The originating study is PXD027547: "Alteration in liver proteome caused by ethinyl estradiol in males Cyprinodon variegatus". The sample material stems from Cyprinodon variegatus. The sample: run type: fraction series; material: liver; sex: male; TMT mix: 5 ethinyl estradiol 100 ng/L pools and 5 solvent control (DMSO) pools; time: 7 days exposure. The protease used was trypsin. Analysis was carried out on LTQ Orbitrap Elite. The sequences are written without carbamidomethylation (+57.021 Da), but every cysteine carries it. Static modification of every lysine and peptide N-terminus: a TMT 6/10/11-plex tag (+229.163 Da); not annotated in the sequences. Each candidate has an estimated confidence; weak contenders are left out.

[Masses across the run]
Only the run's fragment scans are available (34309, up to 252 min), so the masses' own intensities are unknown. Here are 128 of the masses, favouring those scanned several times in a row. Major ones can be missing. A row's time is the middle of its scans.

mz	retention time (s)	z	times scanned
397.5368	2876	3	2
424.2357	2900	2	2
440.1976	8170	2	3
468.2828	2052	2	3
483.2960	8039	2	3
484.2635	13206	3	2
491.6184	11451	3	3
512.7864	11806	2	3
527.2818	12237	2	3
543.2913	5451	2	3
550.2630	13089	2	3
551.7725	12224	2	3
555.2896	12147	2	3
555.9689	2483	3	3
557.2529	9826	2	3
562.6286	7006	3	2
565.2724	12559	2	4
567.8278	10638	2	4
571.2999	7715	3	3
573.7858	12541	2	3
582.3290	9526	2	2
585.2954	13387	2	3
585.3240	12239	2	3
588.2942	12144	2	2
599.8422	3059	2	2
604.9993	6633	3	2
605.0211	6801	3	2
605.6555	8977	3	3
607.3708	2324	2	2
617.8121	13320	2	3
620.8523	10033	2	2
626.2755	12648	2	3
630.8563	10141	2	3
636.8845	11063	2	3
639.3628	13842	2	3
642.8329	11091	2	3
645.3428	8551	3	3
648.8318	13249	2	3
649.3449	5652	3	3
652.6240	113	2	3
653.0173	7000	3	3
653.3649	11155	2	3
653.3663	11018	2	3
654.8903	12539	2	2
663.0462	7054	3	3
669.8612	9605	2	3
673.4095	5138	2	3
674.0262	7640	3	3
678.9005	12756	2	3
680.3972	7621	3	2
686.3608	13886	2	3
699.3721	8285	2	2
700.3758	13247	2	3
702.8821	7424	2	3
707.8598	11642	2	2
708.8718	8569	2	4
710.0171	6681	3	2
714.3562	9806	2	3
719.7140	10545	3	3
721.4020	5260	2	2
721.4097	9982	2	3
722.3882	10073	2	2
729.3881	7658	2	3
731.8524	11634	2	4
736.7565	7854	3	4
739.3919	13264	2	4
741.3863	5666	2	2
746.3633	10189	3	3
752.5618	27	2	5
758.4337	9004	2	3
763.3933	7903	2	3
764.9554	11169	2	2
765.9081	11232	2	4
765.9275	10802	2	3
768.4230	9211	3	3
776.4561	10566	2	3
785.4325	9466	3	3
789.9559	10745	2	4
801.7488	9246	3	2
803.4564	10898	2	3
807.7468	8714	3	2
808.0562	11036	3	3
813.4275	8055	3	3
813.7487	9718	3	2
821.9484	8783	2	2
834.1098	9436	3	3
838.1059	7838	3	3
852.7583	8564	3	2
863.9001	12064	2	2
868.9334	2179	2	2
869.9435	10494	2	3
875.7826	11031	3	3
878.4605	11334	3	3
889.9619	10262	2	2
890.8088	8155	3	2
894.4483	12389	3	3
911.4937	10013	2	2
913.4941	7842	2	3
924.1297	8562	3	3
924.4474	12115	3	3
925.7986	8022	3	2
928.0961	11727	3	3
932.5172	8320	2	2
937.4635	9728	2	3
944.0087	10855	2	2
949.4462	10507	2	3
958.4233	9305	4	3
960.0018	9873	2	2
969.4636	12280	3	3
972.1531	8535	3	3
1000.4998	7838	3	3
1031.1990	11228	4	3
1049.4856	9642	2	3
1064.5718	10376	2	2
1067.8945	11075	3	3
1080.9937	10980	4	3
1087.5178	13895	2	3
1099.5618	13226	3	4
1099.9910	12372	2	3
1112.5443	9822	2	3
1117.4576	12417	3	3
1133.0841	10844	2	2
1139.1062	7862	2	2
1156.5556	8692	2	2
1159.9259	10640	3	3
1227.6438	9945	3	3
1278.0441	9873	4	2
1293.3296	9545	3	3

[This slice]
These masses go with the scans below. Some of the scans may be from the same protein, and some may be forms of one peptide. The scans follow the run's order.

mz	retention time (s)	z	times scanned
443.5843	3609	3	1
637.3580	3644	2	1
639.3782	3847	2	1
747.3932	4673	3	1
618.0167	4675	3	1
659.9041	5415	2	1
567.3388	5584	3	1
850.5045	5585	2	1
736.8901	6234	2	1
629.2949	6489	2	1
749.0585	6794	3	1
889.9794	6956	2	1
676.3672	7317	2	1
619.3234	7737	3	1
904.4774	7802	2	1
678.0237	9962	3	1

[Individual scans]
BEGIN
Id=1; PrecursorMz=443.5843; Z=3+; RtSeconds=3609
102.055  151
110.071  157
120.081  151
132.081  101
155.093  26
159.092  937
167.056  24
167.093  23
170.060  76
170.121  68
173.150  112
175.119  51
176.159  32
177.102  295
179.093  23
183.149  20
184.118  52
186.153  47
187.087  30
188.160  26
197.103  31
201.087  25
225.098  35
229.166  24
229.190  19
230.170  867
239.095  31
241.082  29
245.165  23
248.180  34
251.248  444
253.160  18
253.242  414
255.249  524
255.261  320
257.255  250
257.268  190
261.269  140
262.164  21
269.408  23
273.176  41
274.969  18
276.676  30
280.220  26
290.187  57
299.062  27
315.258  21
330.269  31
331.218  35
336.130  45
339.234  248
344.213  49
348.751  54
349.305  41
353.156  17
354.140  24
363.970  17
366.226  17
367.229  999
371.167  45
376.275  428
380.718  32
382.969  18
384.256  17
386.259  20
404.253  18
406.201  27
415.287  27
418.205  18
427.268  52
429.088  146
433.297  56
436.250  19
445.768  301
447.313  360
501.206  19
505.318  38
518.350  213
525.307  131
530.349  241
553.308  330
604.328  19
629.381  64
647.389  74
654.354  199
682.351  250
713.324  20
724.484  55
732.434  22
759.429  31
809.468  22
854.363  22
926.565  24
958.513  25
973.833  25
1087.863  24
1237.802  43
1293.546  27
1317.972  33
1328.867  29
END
Peak labels: 376.28 = y1, 447.31 = y2, 518.35 = y3, 647.39 = y4, 367.23 = b1, 184.12 = b1++, 553.31 = b2, 682.35 = b3, 406.20 = b4++, 629.38 = y4-H2O, 339.23 = a1, 654.35 = a3, 102.06 = immonium E, 110.07 = immonium H, 159.09 = immonium W, 230.17 = whole tag
Sequence: HWEEAAK
Confidence: very high
Also possible: -
Source protein: ST13 Hsp70 interacting protein (A0A3Q2E096)

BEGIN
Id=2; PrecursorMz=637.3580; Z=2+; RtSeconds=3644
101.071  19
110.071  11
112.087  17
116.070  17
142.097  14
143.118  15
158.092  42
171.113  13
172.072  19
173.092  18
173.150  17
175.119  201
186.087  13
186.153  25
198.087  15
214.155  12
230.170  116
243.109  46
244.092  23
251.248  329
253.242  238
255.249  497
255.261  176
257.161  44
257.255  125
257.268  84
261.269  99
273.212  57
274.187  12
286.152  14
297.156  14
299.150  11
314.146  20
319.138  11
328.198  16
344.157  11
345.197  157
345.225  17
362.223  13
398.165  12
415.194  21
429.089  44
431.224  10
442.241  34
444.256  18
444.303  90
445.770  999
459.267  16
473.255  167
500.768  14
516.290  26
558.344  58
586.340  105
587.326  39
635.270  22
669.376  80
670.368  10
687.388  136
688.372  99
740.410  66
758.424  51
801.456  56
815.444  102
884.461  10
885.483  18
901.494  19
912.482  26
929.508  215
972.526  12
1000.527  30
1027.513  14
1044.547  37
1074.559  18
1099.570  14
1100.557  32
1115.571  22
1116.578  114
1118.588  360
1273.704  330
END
Peak labels: 175.12 = y1, 274.19 = y2, 345.23 = y3, 459.27 = y4, 516.29 = y5, 587.33 = y6, 688.37 = y7, 801.46 = y8, 929.51 = y9, 345.20 = b1, 473.26 = b2, 586.34 = b3, 687.39 = b4, 758.42 = b5, 815.44 = b6, 1000.53 = b8, 158.09 = y1-NH3, 257.16 = y2-NH3, 328.20 = y3-NH3, 442.24 = y4-NH3, 912.48 = y9-NH3, 669.38 = b4-H2O, 740.41 = b5-H2O, 558.34 = a3, 972.53 = a8, 1273.70 = precursor, 243.11 = AGN internal, 314.15 = AGNA internal, 344.16 = TAGN internal, 101.07 = immonium Q, 112.09 = immonium R-NH3, 230.17 = whole tag
Sequence: DQITAGNAVR
Confidence: very high
Also possible: -
Source protein: PurE domain-containing protein (A0A3Q2CUQ0)

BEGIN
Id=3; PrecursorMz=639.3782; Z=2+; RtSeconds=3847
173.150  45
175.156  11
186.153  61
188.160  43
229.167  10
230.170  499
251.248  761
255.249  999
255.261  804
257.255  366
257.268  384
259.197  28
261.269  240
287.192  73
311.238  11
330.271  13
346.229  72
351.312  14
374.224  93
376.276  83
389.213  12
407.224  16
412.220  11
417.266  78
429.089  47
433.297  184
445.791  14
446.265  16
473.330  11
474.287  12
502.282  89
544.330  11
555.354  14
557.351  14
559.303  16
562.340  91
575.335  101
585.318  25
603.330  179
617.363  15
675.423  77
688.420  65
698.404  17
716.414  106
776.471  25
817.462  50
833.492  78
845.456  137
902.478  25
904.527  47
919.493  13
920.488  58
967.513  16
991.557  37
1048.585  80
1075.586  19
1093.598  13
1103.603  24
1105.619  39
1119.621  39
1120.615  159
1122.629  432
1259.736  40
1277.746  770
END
Peak labels: 376.28 = y1, 433.30 = y2, 562.34 = y3, 675.42 = y4, 776.47 = y5, 833.49 = y6, 904.53 = y7, 991.56 = y8, 287.19 = b1, 374.22 = b2, 502.28 = b4, 603.33 = b5, 716.41 = b6, 845.46 = b7, 902.48 = b8, 544.33 = y3-H2O, 585.32 = b5-H2O, 698.40 = b6-H2O, 259.20 = a1, 346.23 = a2, 417.27 = a3, 474.29 = a4, 575.34 = a5, 688.42 = a6, 817.46 = a7, 1277.75 = precursor, 230.17 = whole tag
Sequence: GSAGTLEGK
Confidence: very high
Also possible: -
Source protein: Alcohol dehydrogenase 1-like (A0A3Q2GMJ4)

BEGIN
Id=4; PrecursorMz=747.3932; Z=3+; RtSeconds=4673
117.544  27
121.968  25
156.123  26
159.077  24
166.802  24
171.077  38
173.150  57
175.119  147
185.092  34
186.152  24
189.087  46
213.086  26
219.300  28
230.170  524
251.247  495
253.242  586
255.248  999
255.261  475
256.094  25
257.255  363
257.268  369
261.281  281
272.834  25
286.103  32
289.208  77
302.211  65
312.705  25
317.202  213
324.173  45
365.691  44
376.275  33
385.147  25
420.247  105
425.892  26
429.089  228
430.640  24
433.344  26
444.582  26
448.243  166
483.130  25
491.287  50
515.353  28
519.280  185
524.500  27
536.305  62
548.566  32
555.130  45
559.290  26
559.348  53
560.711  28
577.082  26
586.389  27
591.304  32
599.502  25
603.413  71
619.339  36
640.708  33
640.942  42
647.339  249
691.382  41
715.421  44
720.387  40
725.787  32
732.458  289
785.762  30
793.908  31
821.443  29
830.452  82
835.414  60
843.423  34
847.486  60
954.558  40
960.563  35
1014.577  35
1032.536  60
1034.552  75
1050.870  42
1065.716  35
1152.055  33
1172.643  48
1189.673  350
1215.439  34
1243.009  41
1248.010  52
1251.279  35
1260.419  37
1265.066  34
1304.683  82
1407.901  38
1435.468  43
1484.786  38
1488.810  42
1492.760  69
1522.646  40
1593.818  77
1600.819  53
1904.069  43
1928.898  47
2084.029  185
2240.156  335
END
Peak labels: 175.12 = y1, 603.41 = y3, 302.21 = y3++, 732.46 = y4, 847.49 = y5, 960.56 = y6, 1189.67 = y9, 1593.82 = y13, 317.20 = b1, 448.24 = b2, 519.28 = b3, 647.34 = b4, 835.41 = b6, 515.35 = y2-NH3, 586.39 = y3-NH3, 830.45 = y5-NH3, 1014.58 = y7-NH3, 1172.64 = y9-NH3, 289.21 = a1, 420.25 = a2, 491.29 = a3, 619.34 = a4, 2240.16 = precursor, 230.17 = whole tag
Sequence: SMAQTSTDSAALDEAKR
Confidence: very high
Also possible: -
Source protein: Nodal modulator (A0A3Q2EG50)

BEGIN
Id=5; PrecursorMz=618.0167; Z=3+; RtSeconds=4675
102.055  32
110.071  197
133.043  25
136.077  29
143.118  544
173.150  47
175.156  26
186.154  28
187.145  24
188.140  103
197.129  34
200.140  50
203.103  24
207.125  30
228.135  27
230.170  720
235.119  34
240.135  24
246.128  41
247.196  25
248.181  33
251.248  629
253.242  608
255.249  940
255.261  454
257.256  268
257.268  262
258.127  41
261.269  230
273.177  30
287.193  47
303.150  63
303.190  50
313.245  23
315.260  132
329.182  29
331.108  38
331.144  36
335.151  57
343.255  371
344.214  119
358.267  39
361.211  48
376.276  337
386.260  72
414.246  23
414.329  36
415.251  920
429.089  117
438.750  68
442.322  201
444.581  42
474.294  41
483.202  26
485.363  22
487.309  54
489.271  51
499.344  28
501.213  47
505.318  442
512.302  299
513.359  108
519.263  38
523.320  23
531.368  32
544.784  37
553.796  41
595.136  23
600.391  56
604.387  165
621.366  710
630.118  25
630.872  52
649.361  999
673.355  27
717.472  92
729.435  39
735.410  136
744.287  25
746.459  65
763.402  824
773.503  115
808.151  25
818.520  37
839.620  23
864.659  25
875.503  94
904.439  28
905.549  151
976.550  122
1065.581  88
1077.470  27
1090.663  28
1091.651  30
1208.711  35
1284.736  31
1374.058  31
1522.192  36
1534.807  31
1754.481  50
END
Peak labels: 376.28 = y1, 505.32 = y2, 746.46 = y4, 875.50 = y5, 976.55 = y6, 344.21 = b1, 415.25 = b2, 512.30 = b3, 649.36 = b4, 763.40 = b5, 438.75 = b6++, 489.27 = b7++, 553.80 = b8++, 358.27 = y1-H2O, 487.31 = y2-H2O, 600.39 = y3-H2O, 729.44 = y4-NH3, 544.78 = b8-H2O++, 621.37 = a4, 735.41 = a5, 329.18 = NIT internal, 102.06 = immonium E, 110.07 = immonium H, 230.17 = whole tag
Sequence: NAPHNITEQLEK
Confidence: very high
Also possible: -
Source protein: Protein BCCIP homolog (A0A3Q2CJK4)

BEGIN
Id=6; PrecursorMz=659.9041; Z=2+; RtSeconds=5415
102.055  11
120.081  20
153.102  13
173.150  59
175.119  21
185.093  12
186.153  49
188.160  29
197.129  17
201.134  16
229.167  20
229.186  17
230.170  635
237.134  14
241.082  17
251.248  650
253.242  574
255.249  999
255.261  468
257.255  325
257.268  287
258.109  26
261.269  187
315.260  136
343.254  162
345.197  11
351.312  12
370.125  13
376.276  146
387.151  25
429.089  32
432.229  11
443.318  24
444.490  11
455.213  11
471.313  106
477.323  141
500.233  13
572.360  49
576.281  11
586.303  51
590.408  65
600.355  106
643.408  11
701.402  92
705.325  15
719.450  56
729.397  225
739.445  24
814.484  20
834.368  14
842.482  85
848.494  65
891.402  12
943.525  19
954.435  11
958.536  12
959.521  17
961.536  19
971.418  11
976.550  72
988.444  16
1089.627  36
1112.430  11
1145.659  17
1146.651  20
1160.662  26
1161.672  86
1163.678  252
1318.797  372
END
Peak labels: 376.28 = y1, 477.32 = y2, 590.41 = y3, 719.45 = y4, 848.49 = y5, 976.55 = y6, 343.25 = b1, 471.31 = b2, 600.36 = b3, 729.40 = b4, 842.48 = b5, 943.53 = b6, 958.54 = y6-H2O, 959.52 = y6-NH3, 315.26 = a1, 443.32 = a2, 572.36 = a3, 701.40 = a4, 814.48 = a5, 1318.80 = precursor, 387.15 = QEE internal, 500.23 = QEEI internal, 102.06 = immonium E, 230.17 = whole tag
Sequence: LQEEITK
Confidence: very high
Also possible: -
Source protein: Ubiquitin carboxyl-terminal hydrolase (A0A3Q2G4A6)
Further peaks fit a co-eluting peptide: DSSGEEFPRPAPVLSR [z=3] - 175.12 = y1, 432.23 = b2, 576.28 = b4, 705.33 = b5, 739.45 = y7, 834.37 = b6

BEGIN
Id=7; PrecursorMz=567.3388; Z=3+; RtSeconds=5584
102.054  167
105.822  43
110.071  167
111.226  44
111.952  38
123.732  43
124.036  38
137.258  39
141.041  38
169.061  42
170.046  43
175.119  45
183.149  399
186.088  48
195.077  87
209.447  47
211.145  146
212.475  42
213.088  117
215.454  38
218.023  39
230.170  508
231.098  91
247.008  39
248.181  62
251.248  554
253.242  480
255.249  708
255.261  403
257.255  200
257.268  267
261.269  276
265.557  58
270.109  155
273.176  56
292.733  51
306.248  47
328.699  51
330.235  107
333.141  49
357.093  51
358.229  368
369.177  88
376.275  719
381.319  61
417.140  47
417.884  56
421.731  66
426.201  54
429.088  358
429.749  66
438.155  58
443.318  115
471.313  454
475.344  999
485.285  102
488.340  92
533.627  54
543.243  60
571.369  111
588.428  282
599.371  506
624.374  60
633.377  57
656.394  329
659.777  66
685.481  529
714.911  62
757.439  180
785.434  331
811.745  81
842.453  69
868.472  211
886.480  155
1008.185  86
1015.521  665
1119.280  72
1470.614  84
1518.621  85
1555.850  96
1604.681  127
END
Peak labels: 376.28 = y1, 475.34 = y2, 588.43 = y3, 685.48 = y4, 358.23 = b1, 471.31 = b2, 599.37 = b3, 656.39 = b4, 785.43 = b5, 886.48 = b6, 1015.52 = b7, 868.47 = b6-H2O, 330.24 = a1, 443.32 = a2, 757.44 = a5, 183.15 = PI-CO internal, 186.09 = QG internal, 211.15 = PI internal, 213.09 = ET-H2O internal, 231.10 = ET internal, 102.05 = immonium E, 230.17 = whole tag
Sequence: QLQGETEPIVK
Confidence: very high
Also possible: -
Source protein: Eukaryotic translation initiation factor 3 subunit E (EIF3E, A0A3Q2E2Y7)

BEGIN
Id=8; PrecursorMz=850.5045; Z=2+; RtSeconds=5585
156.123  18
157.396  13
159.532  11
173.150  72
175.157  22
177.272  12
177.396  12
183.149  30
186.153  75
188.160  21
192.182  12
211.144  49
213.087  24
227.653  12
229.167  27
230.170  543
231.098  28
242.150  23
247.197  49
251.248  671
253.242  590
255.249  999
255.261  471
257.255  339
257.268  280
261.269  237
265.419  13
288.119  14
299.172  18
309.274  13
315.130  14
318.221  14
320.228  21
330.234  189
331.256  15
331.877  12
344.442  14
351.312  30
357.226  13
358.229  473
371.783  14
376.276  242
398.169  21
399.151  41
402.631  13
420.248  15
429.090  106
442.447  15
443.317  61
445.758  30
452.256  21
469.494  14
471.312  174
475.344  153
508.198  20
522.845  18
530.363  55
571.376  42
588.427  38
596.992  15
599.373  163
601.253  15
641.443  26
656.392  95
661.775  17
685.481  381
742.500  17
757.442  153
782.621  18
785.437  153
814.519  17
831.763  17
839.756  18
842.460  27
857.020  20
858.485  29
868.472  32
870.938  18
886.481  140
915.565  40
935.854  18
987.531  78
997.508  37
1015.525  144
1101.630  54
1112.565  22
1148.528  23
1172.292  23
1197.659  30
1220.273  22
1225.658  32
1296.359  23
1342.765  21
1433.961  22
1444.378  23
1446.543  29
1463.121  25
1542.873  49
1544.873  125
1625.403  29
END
The same neutral mass as scan 7, in a different charge state and at about the same time. The peaks in common include that scan's b4, b5, b6, b7, y1, y2, y3 and y4.
Peak labels: 376.28 = y1, 475.34 = y2, 588.43 = y3, 685.48 = y4, 814.52 = y5, 915.57 = y6, 1101.63 = y8, 1342.77 = y10, 358.23 = b1, 471.31 = b2, 599.37 = b3, 656.39 = b4, 785.44 = b5, 886.48 = b6, 1015.53 = b7, 1112.57 = b8, 1225.66 = b9, 868.47 = b6-H2O, 997.51 = b7-H2O, 330.23 = a1, 443.32 = a2, 571.38 = a3, 757.44 = a5, 858.49 = a6, 987.53 = a7, 1197.66 = a9, 288.12 = GET internal, 299.17 = LQG internal, 315.13 = QGE internal, 230.17 = whole tag
Sequence: QLQGETEPIVK
Confidence: very high
Also possible: -
Source protein: Eukaryotic translation initiation factor 3 subunit E (EIF3E, A0A3Q2E2Y7)

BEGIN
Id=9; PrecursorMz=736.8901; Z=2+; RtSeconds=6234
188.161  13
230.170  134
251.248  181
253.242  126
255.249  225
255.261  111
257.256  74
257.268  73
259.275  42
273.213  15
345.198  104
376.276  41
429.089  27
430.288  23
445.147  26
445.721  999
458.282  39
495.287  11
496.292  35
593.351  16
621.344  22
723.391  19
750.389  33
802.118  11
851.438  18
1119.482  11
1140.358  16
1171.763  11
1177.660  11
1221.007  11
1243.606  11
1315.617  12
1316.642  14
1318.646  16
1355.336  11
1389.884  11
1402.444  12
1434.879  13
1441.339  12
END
Peak labels: 376.28 = y1, 723.39 = y4, 345.20 = b1, 458.28 = b2, 621.34 = b3, 750.39 = b4, 851.44 = b5, 430.29 = a2, 593.35 = a3, 230.17 = whole tag
Sequence: DLYETMDK
Confidence: high
Also possible: -
Source protein: Ubiquitin carboxyl-terminal hydrolase (A0A3Q2G4A6)

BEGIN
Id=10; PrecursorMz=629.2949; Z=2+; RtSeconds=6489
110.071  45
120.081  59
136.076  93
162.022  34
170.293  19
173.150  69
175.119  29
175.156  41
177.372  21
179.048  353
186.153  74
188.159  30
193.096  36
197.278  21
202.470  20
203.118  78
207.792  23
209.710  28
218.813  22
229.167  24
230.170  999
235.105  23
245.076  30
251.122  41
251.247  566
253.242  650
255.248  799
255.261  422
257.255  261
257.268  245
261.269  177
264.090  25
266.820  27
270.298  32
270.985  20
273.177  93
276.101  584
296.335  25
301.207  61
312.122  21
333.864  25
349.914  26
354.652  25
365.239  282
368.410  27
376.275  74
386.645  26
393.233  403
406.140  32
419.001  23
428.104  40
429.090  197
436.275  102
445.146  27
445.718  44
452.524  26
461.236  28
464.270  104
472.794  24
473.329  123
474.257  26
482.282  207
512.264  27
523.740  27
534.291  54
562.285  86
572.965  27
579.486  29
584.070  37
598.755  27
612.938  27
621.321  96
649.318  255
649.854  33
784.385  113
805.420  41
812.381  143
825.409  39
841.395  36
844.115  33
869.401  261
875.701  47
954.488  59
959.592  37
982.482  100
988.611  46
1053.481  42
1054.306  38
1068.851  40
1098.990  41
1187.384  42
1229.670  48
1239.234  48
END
Peak labels: 179.05 = y1, 276.10 = y2, 301.21 = b1, 461.24 = b2, 562.29 = b3, 649.32 = b4, 812.38 = b5, 869.40 = b6, 982.48 = b7, 534.29 = a3, 621.32 = a4, 784.39 = a5, 954.49 = a7, 136.08 = immonium Y, 230.17 = whole tag
Sequence: ACTSYGLPC
Confidence: very high
Also possible: -
Source protein: PurE domain-containing protein (A0A3Q2CUQ0)

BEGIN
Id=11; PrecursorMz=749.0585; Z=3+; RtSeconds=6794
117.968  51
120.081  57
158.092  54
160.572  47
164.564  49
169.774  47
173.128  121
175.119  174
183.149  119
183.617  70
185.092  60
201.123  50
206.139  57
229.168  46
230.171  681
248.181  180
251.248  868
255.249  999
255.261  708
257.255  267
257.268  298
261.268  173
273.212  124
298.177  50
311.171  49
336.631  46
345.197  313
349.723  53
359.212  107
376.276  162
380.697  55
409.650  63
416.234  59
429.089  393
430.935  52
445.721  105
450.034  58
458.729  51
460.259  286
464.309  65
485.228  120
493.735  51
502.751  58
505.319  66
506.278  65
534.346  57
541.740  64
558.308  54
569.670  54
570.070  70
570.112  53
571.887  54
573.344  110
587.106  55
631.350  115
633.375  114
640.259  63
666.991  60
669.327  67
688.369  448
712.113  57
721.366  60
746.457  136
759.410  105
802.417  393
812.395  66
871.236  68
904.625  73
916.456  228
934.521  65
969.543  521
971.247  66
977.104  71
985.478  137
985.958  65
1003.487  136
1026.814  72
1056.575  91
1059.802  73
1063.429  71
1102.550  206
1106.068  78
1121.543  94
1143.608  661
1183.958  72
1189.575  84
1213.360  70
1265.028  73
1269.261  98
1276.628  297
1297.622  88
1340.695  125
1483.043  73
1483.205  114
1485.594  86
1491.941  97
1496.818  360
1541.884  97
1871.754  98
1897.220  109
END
Peak labels: 175.12 = y1, 631.35 = y5, 759.41 = y6, 969.54 = y8, 1056.58 = y9, 1143.61 = y10, 359.21 = b1, 460.26 = b2, 573.34 = b3, 688.37 = b4, 802.42 = b5, 916.46 = b6, 1003.49 = b7, 1102.55 = b8, 1189.58 = b9, 1276.63 = b10, 158.09 = y1-NH3, 985.48 = b7-H2O, 298.18 = SPL internal, 230.17 = whole tag
Sequence: ETIDNNSVSSPLQSLQQR
Confidence: very high
Also possible: -
Source protein: Eukaryotic translation initiation factor 3 subunit E (EIF3E, A0A3Q2E2Y7)

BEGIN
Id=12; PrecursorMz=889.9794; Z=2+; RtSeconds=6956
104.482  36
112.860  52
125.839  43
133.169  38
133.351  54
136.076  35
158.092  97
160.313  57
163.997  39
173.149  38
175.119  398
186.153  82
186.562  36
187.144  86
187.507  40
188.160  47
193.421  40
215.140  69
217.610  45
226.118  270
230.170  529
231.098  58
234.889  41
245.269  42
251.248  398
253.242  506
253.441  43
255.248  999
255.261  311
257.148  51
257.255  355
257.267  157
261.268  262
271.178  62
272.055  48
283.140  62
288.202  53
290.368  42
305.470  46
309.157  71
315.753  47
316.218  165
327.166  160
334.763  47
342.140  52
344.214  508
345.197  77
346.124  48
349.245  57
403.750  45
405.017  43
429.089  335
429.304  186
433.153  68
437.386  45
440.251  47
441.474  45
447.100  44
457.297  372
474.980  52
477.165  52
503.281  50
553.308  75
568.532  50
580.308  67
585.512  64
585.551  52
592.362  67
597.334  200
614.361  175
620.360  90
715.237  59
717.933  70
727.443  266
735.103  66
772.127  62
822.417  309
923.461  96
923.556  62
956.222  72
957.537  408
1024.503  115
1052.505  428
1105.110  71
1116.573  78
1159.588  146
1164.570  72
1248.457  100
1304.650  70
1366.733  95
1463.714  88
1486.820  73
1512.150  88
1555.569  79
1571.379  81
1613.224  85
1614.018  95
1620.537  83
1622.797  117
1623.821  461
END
Peak labels: 175.12 = y1, 288.20 = y2, 614.36 = y5, 727.44 = y6, 957.54 = y8, 1159.59 = y10, 580.31 = y10++, 344.21 = b1, 457.30 = b2, 620.36 = b3, 822.42 = b5, 923.46 = b6, 1052.51 = b7, 158.09 = y1-NH3, 271.18 = y2-NH3, 597.33 = y5-NH3, 1304.65 = y11-H2O, 316.22 = a1, 429.30 = a2, 592.36 = a3, 309.16 = PQT-H2O internal, 327.17 = PQT internal, 346.12 = DTE internal, 433.15 = SDTE internal, 440.25 = IPQT internal, 136.08 = immonium Y, 230.17 = whole tag
Sequence: NLYSDTEIPQTLR
Confidence: very high
Also possible: -
Source protein: Eukaryotic translation initiation factor 3 subunit E (EIF3E, A0A3Q2E2Y7)

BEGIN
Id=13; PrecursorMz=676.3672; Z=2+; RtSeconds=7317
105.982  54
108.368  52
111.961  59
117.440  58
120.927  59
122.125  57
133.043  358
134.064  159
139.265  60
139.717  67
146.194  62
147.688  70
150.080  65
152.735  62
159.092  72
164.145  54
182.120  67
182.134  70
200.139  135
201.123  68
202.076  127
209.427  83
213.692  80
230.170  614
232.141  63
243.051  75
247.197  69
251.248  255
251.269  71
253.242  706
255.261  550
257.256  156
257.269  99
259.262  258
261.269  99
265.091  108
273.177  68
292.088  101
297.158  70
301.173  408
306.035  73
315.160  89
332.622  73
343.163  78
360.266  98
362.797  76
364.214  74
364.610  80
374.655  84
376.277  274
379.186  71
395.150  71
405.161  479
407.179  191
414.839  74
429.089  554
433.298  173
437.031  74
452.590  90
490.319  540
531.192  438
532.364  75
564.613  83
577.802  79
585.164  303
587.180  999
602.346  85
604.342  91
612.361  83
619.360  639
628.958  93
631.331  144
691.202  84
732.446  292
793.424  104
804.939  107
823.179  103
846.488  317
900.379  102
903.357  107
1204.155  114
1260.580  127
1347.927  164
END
Peak labels: nothing assigned
Sequence: none found

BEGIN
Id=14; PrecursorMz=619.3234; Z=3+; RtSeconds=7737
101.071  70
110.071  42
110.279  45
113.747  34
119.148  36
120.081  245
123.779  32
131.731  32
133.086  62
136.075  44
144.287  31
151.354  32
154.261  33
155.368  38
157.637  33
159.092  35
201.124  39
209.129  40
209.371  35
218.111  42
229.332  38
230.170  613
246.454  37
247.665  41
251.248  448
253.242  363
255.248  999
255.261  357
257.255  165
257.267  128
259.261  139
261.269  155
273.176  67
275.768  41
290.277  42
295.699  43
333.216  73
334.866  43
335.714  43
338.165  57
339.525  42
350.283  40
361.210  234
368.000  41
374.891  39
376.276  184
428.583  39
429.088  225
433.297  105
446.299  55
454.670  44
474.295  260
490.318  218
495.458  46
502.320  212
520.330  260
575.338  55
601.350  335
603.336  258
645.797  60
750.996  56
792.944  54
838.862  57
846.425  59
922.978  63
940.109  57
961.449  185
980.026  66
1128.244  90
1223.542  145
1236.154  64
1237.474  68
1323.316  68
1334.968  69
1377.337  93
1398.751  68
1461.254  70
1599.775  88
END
Peak labels: 376.28 = y1, 520.33 = y3, 361.21 = b1, 474.30 = b2, 603.34 = b3, 846.43 = b5, 961.45 = b6, 1223.54 = b8, 502.32 = y3-H2O, 333.22 = a1, 446.30 = a2, 575.34 = a3, 101.07 = immonium Q, 120.08 = immonium F, 230.17 = whole tag
Sequence: MIEQDDFDIGSK
Confidence: very high
Also possible: -
Source protein: Bifunctional UDP-N-acetylglucosamine 2-epimerase/N-acetylmannosamine kinase (A0A3Q2GPI8)

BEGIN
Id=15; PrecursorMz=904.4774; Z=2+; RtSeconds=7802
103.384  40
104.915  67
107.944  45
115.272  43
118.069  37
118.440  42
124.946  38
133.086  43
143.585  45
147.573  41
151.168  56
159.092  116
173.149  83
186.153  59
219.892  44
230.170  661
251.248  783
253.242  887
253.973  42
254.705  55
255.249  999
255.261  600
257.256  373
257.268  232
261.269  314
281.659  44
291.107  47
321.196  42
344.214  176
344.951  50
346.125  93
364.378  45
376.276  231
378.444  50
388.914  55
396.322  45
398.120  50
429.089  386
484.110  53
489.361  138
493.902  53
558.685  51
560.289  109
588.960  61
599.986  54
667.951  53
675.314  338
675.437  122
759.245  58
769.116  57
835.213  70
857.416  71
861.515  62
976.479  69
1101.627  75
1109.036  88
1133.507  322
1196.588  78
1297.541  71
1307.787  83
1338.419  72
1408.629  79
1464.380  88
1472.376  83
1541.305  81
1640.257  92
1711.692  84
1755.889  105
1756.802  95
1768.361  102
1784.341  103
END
Peak labels: 376.28 = y1, 489.36 = y2, 675.44 = y3, 344.21 = b1, 560.29 = b3, 675.31 = b4, 1133.51 = b8, 857.42 = b6-H2O, 159.09 = immonium W, 230.17 = whole tag
Sequence: NTDDLSEEWLK
Confidence: high
Also possible: -
Source protein: Glia maturation factor (A0A3Q2D7F2)

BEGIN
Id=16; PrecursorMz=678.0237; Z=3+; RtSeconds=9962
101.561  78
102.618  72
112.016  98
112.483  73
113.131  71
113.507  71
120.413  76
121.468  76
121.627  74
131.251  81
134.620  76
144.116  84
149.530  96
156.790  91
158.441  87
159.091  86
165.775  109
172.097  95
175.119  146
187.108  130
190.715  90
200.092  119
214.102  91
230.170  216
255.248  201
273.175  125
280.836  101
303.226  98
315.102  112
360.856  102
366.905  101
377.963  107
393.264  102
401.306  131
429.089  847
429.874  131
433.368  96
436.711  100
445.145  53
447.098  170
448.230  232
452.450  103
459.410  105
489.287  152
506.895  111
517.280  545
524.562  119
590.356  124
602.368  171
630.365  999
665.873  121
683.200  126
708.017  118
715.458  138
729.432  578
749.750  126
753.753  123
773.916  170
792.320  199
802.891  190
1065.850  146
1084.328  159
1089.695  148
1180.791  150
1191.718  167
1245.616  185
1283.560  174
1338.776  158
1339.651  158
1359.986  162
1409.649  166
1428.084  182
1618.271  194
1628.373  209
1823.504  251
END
Peak labels: 175.12 = y1, 448.23 = y3, 792.32 = y6, 517.28 = b3, 630.37 = b4, 729.43 = b5, 303.23 = a1, 489.29 = a3, 602.37 = a4, 159.09 = immonium W, 230.17 = whole tag
Sequence: TGEIVLADVIDNDSWR
Confidence: moderate
Also possible: -
Source protein: PurE domain-containing protein (A0A3Q2CUQ0), if the peptide is right

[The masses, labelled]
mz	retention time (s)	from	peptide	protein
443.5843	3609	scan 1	HWEEAAK	ST13 Hsp70 interacting protein (A0A3Q2E096)
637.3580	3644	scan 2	DQITAGNAVR	PurE domain-containing protein (A0A3Q2CUQ0)
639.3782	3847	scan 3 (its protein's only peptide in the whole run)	GSAGTLEGK	Alcohol dehydrogenase 1-like (A0A3Q2GMJ4) (rests on one peptide)
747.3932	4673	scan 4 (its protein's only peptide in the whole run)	SMAQTSTDSAALDEAKR	Nodal modulator (A0A3Q2EG50) (rests on one peptide)
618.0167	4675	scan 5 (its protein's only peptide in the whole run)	NAPHNITEQLEK	Protein BCCIP homolog (A0A3Q2CJK4) (rests on one peptide)
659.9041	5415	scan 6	LQEEITK	Ubiquitin carboxyl-terminal hydrolase (A0A3Q2G4A6)
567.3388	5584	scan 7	QLQGETEPIVK	EIF3E
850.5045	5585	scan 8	QLQGETEPIVK	EIF3E
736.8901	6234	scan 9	DLYETMDK	Ubiquitin carboxyl-terminal hydrolase (A0A3Q2G4A6)
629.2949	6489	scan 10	ACTSYGLPC	PurE domain-containing protein (A0A3Q2CUQ0)
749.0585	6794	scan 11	ETIDNNSVSSPLQSLQQR	EIF3E
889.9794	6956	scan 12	NLYSDTEIPQTLR	EIF3E
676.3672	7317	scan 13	no label	-
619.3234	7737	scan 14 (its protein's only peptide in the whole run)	MIEQDDFDIGSK	Bifunctional UDP-N-acetylglucosamine 2-epimerase/N-acetylmannosamine kinase (A0A3Q2GPI8) (rests on one peptide)
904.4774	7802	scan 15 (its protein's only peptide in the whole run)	NTDDLSEEWLK	Glia maturation factor (A0A3Q2D7F2) (rests on one peptide)
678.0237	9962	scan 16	TGEIVLADVIDNDSWR (uncertain)	PurE domain-containing protein (A0A3Q2CUQ0), if the peptide is right

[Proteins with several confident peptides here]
- Scans 2 and 10: 2 peptides of PurE domain-containing protein (A0A3Q2CUQ0). These scans cover residues 639-648 and 889-897 of its 1027 residues. Scan 16 may belong here too.
- Scans 6 and 9: 2 peptides of Ubiquitin carboxyl-terminal hydrolase (A0A3Q2G4A6). These scans cover residues 167-174 and 302-308 of its 500 residues.
- Scans 7, 8, 11 and 12: 3 peptides of Eukaryotic translation initiation factor 3 subunit E (EIF3E, A0A3Q2E2Y7). These scans cover residues 60-72, 84-94 and 195-212 of its 442 residues.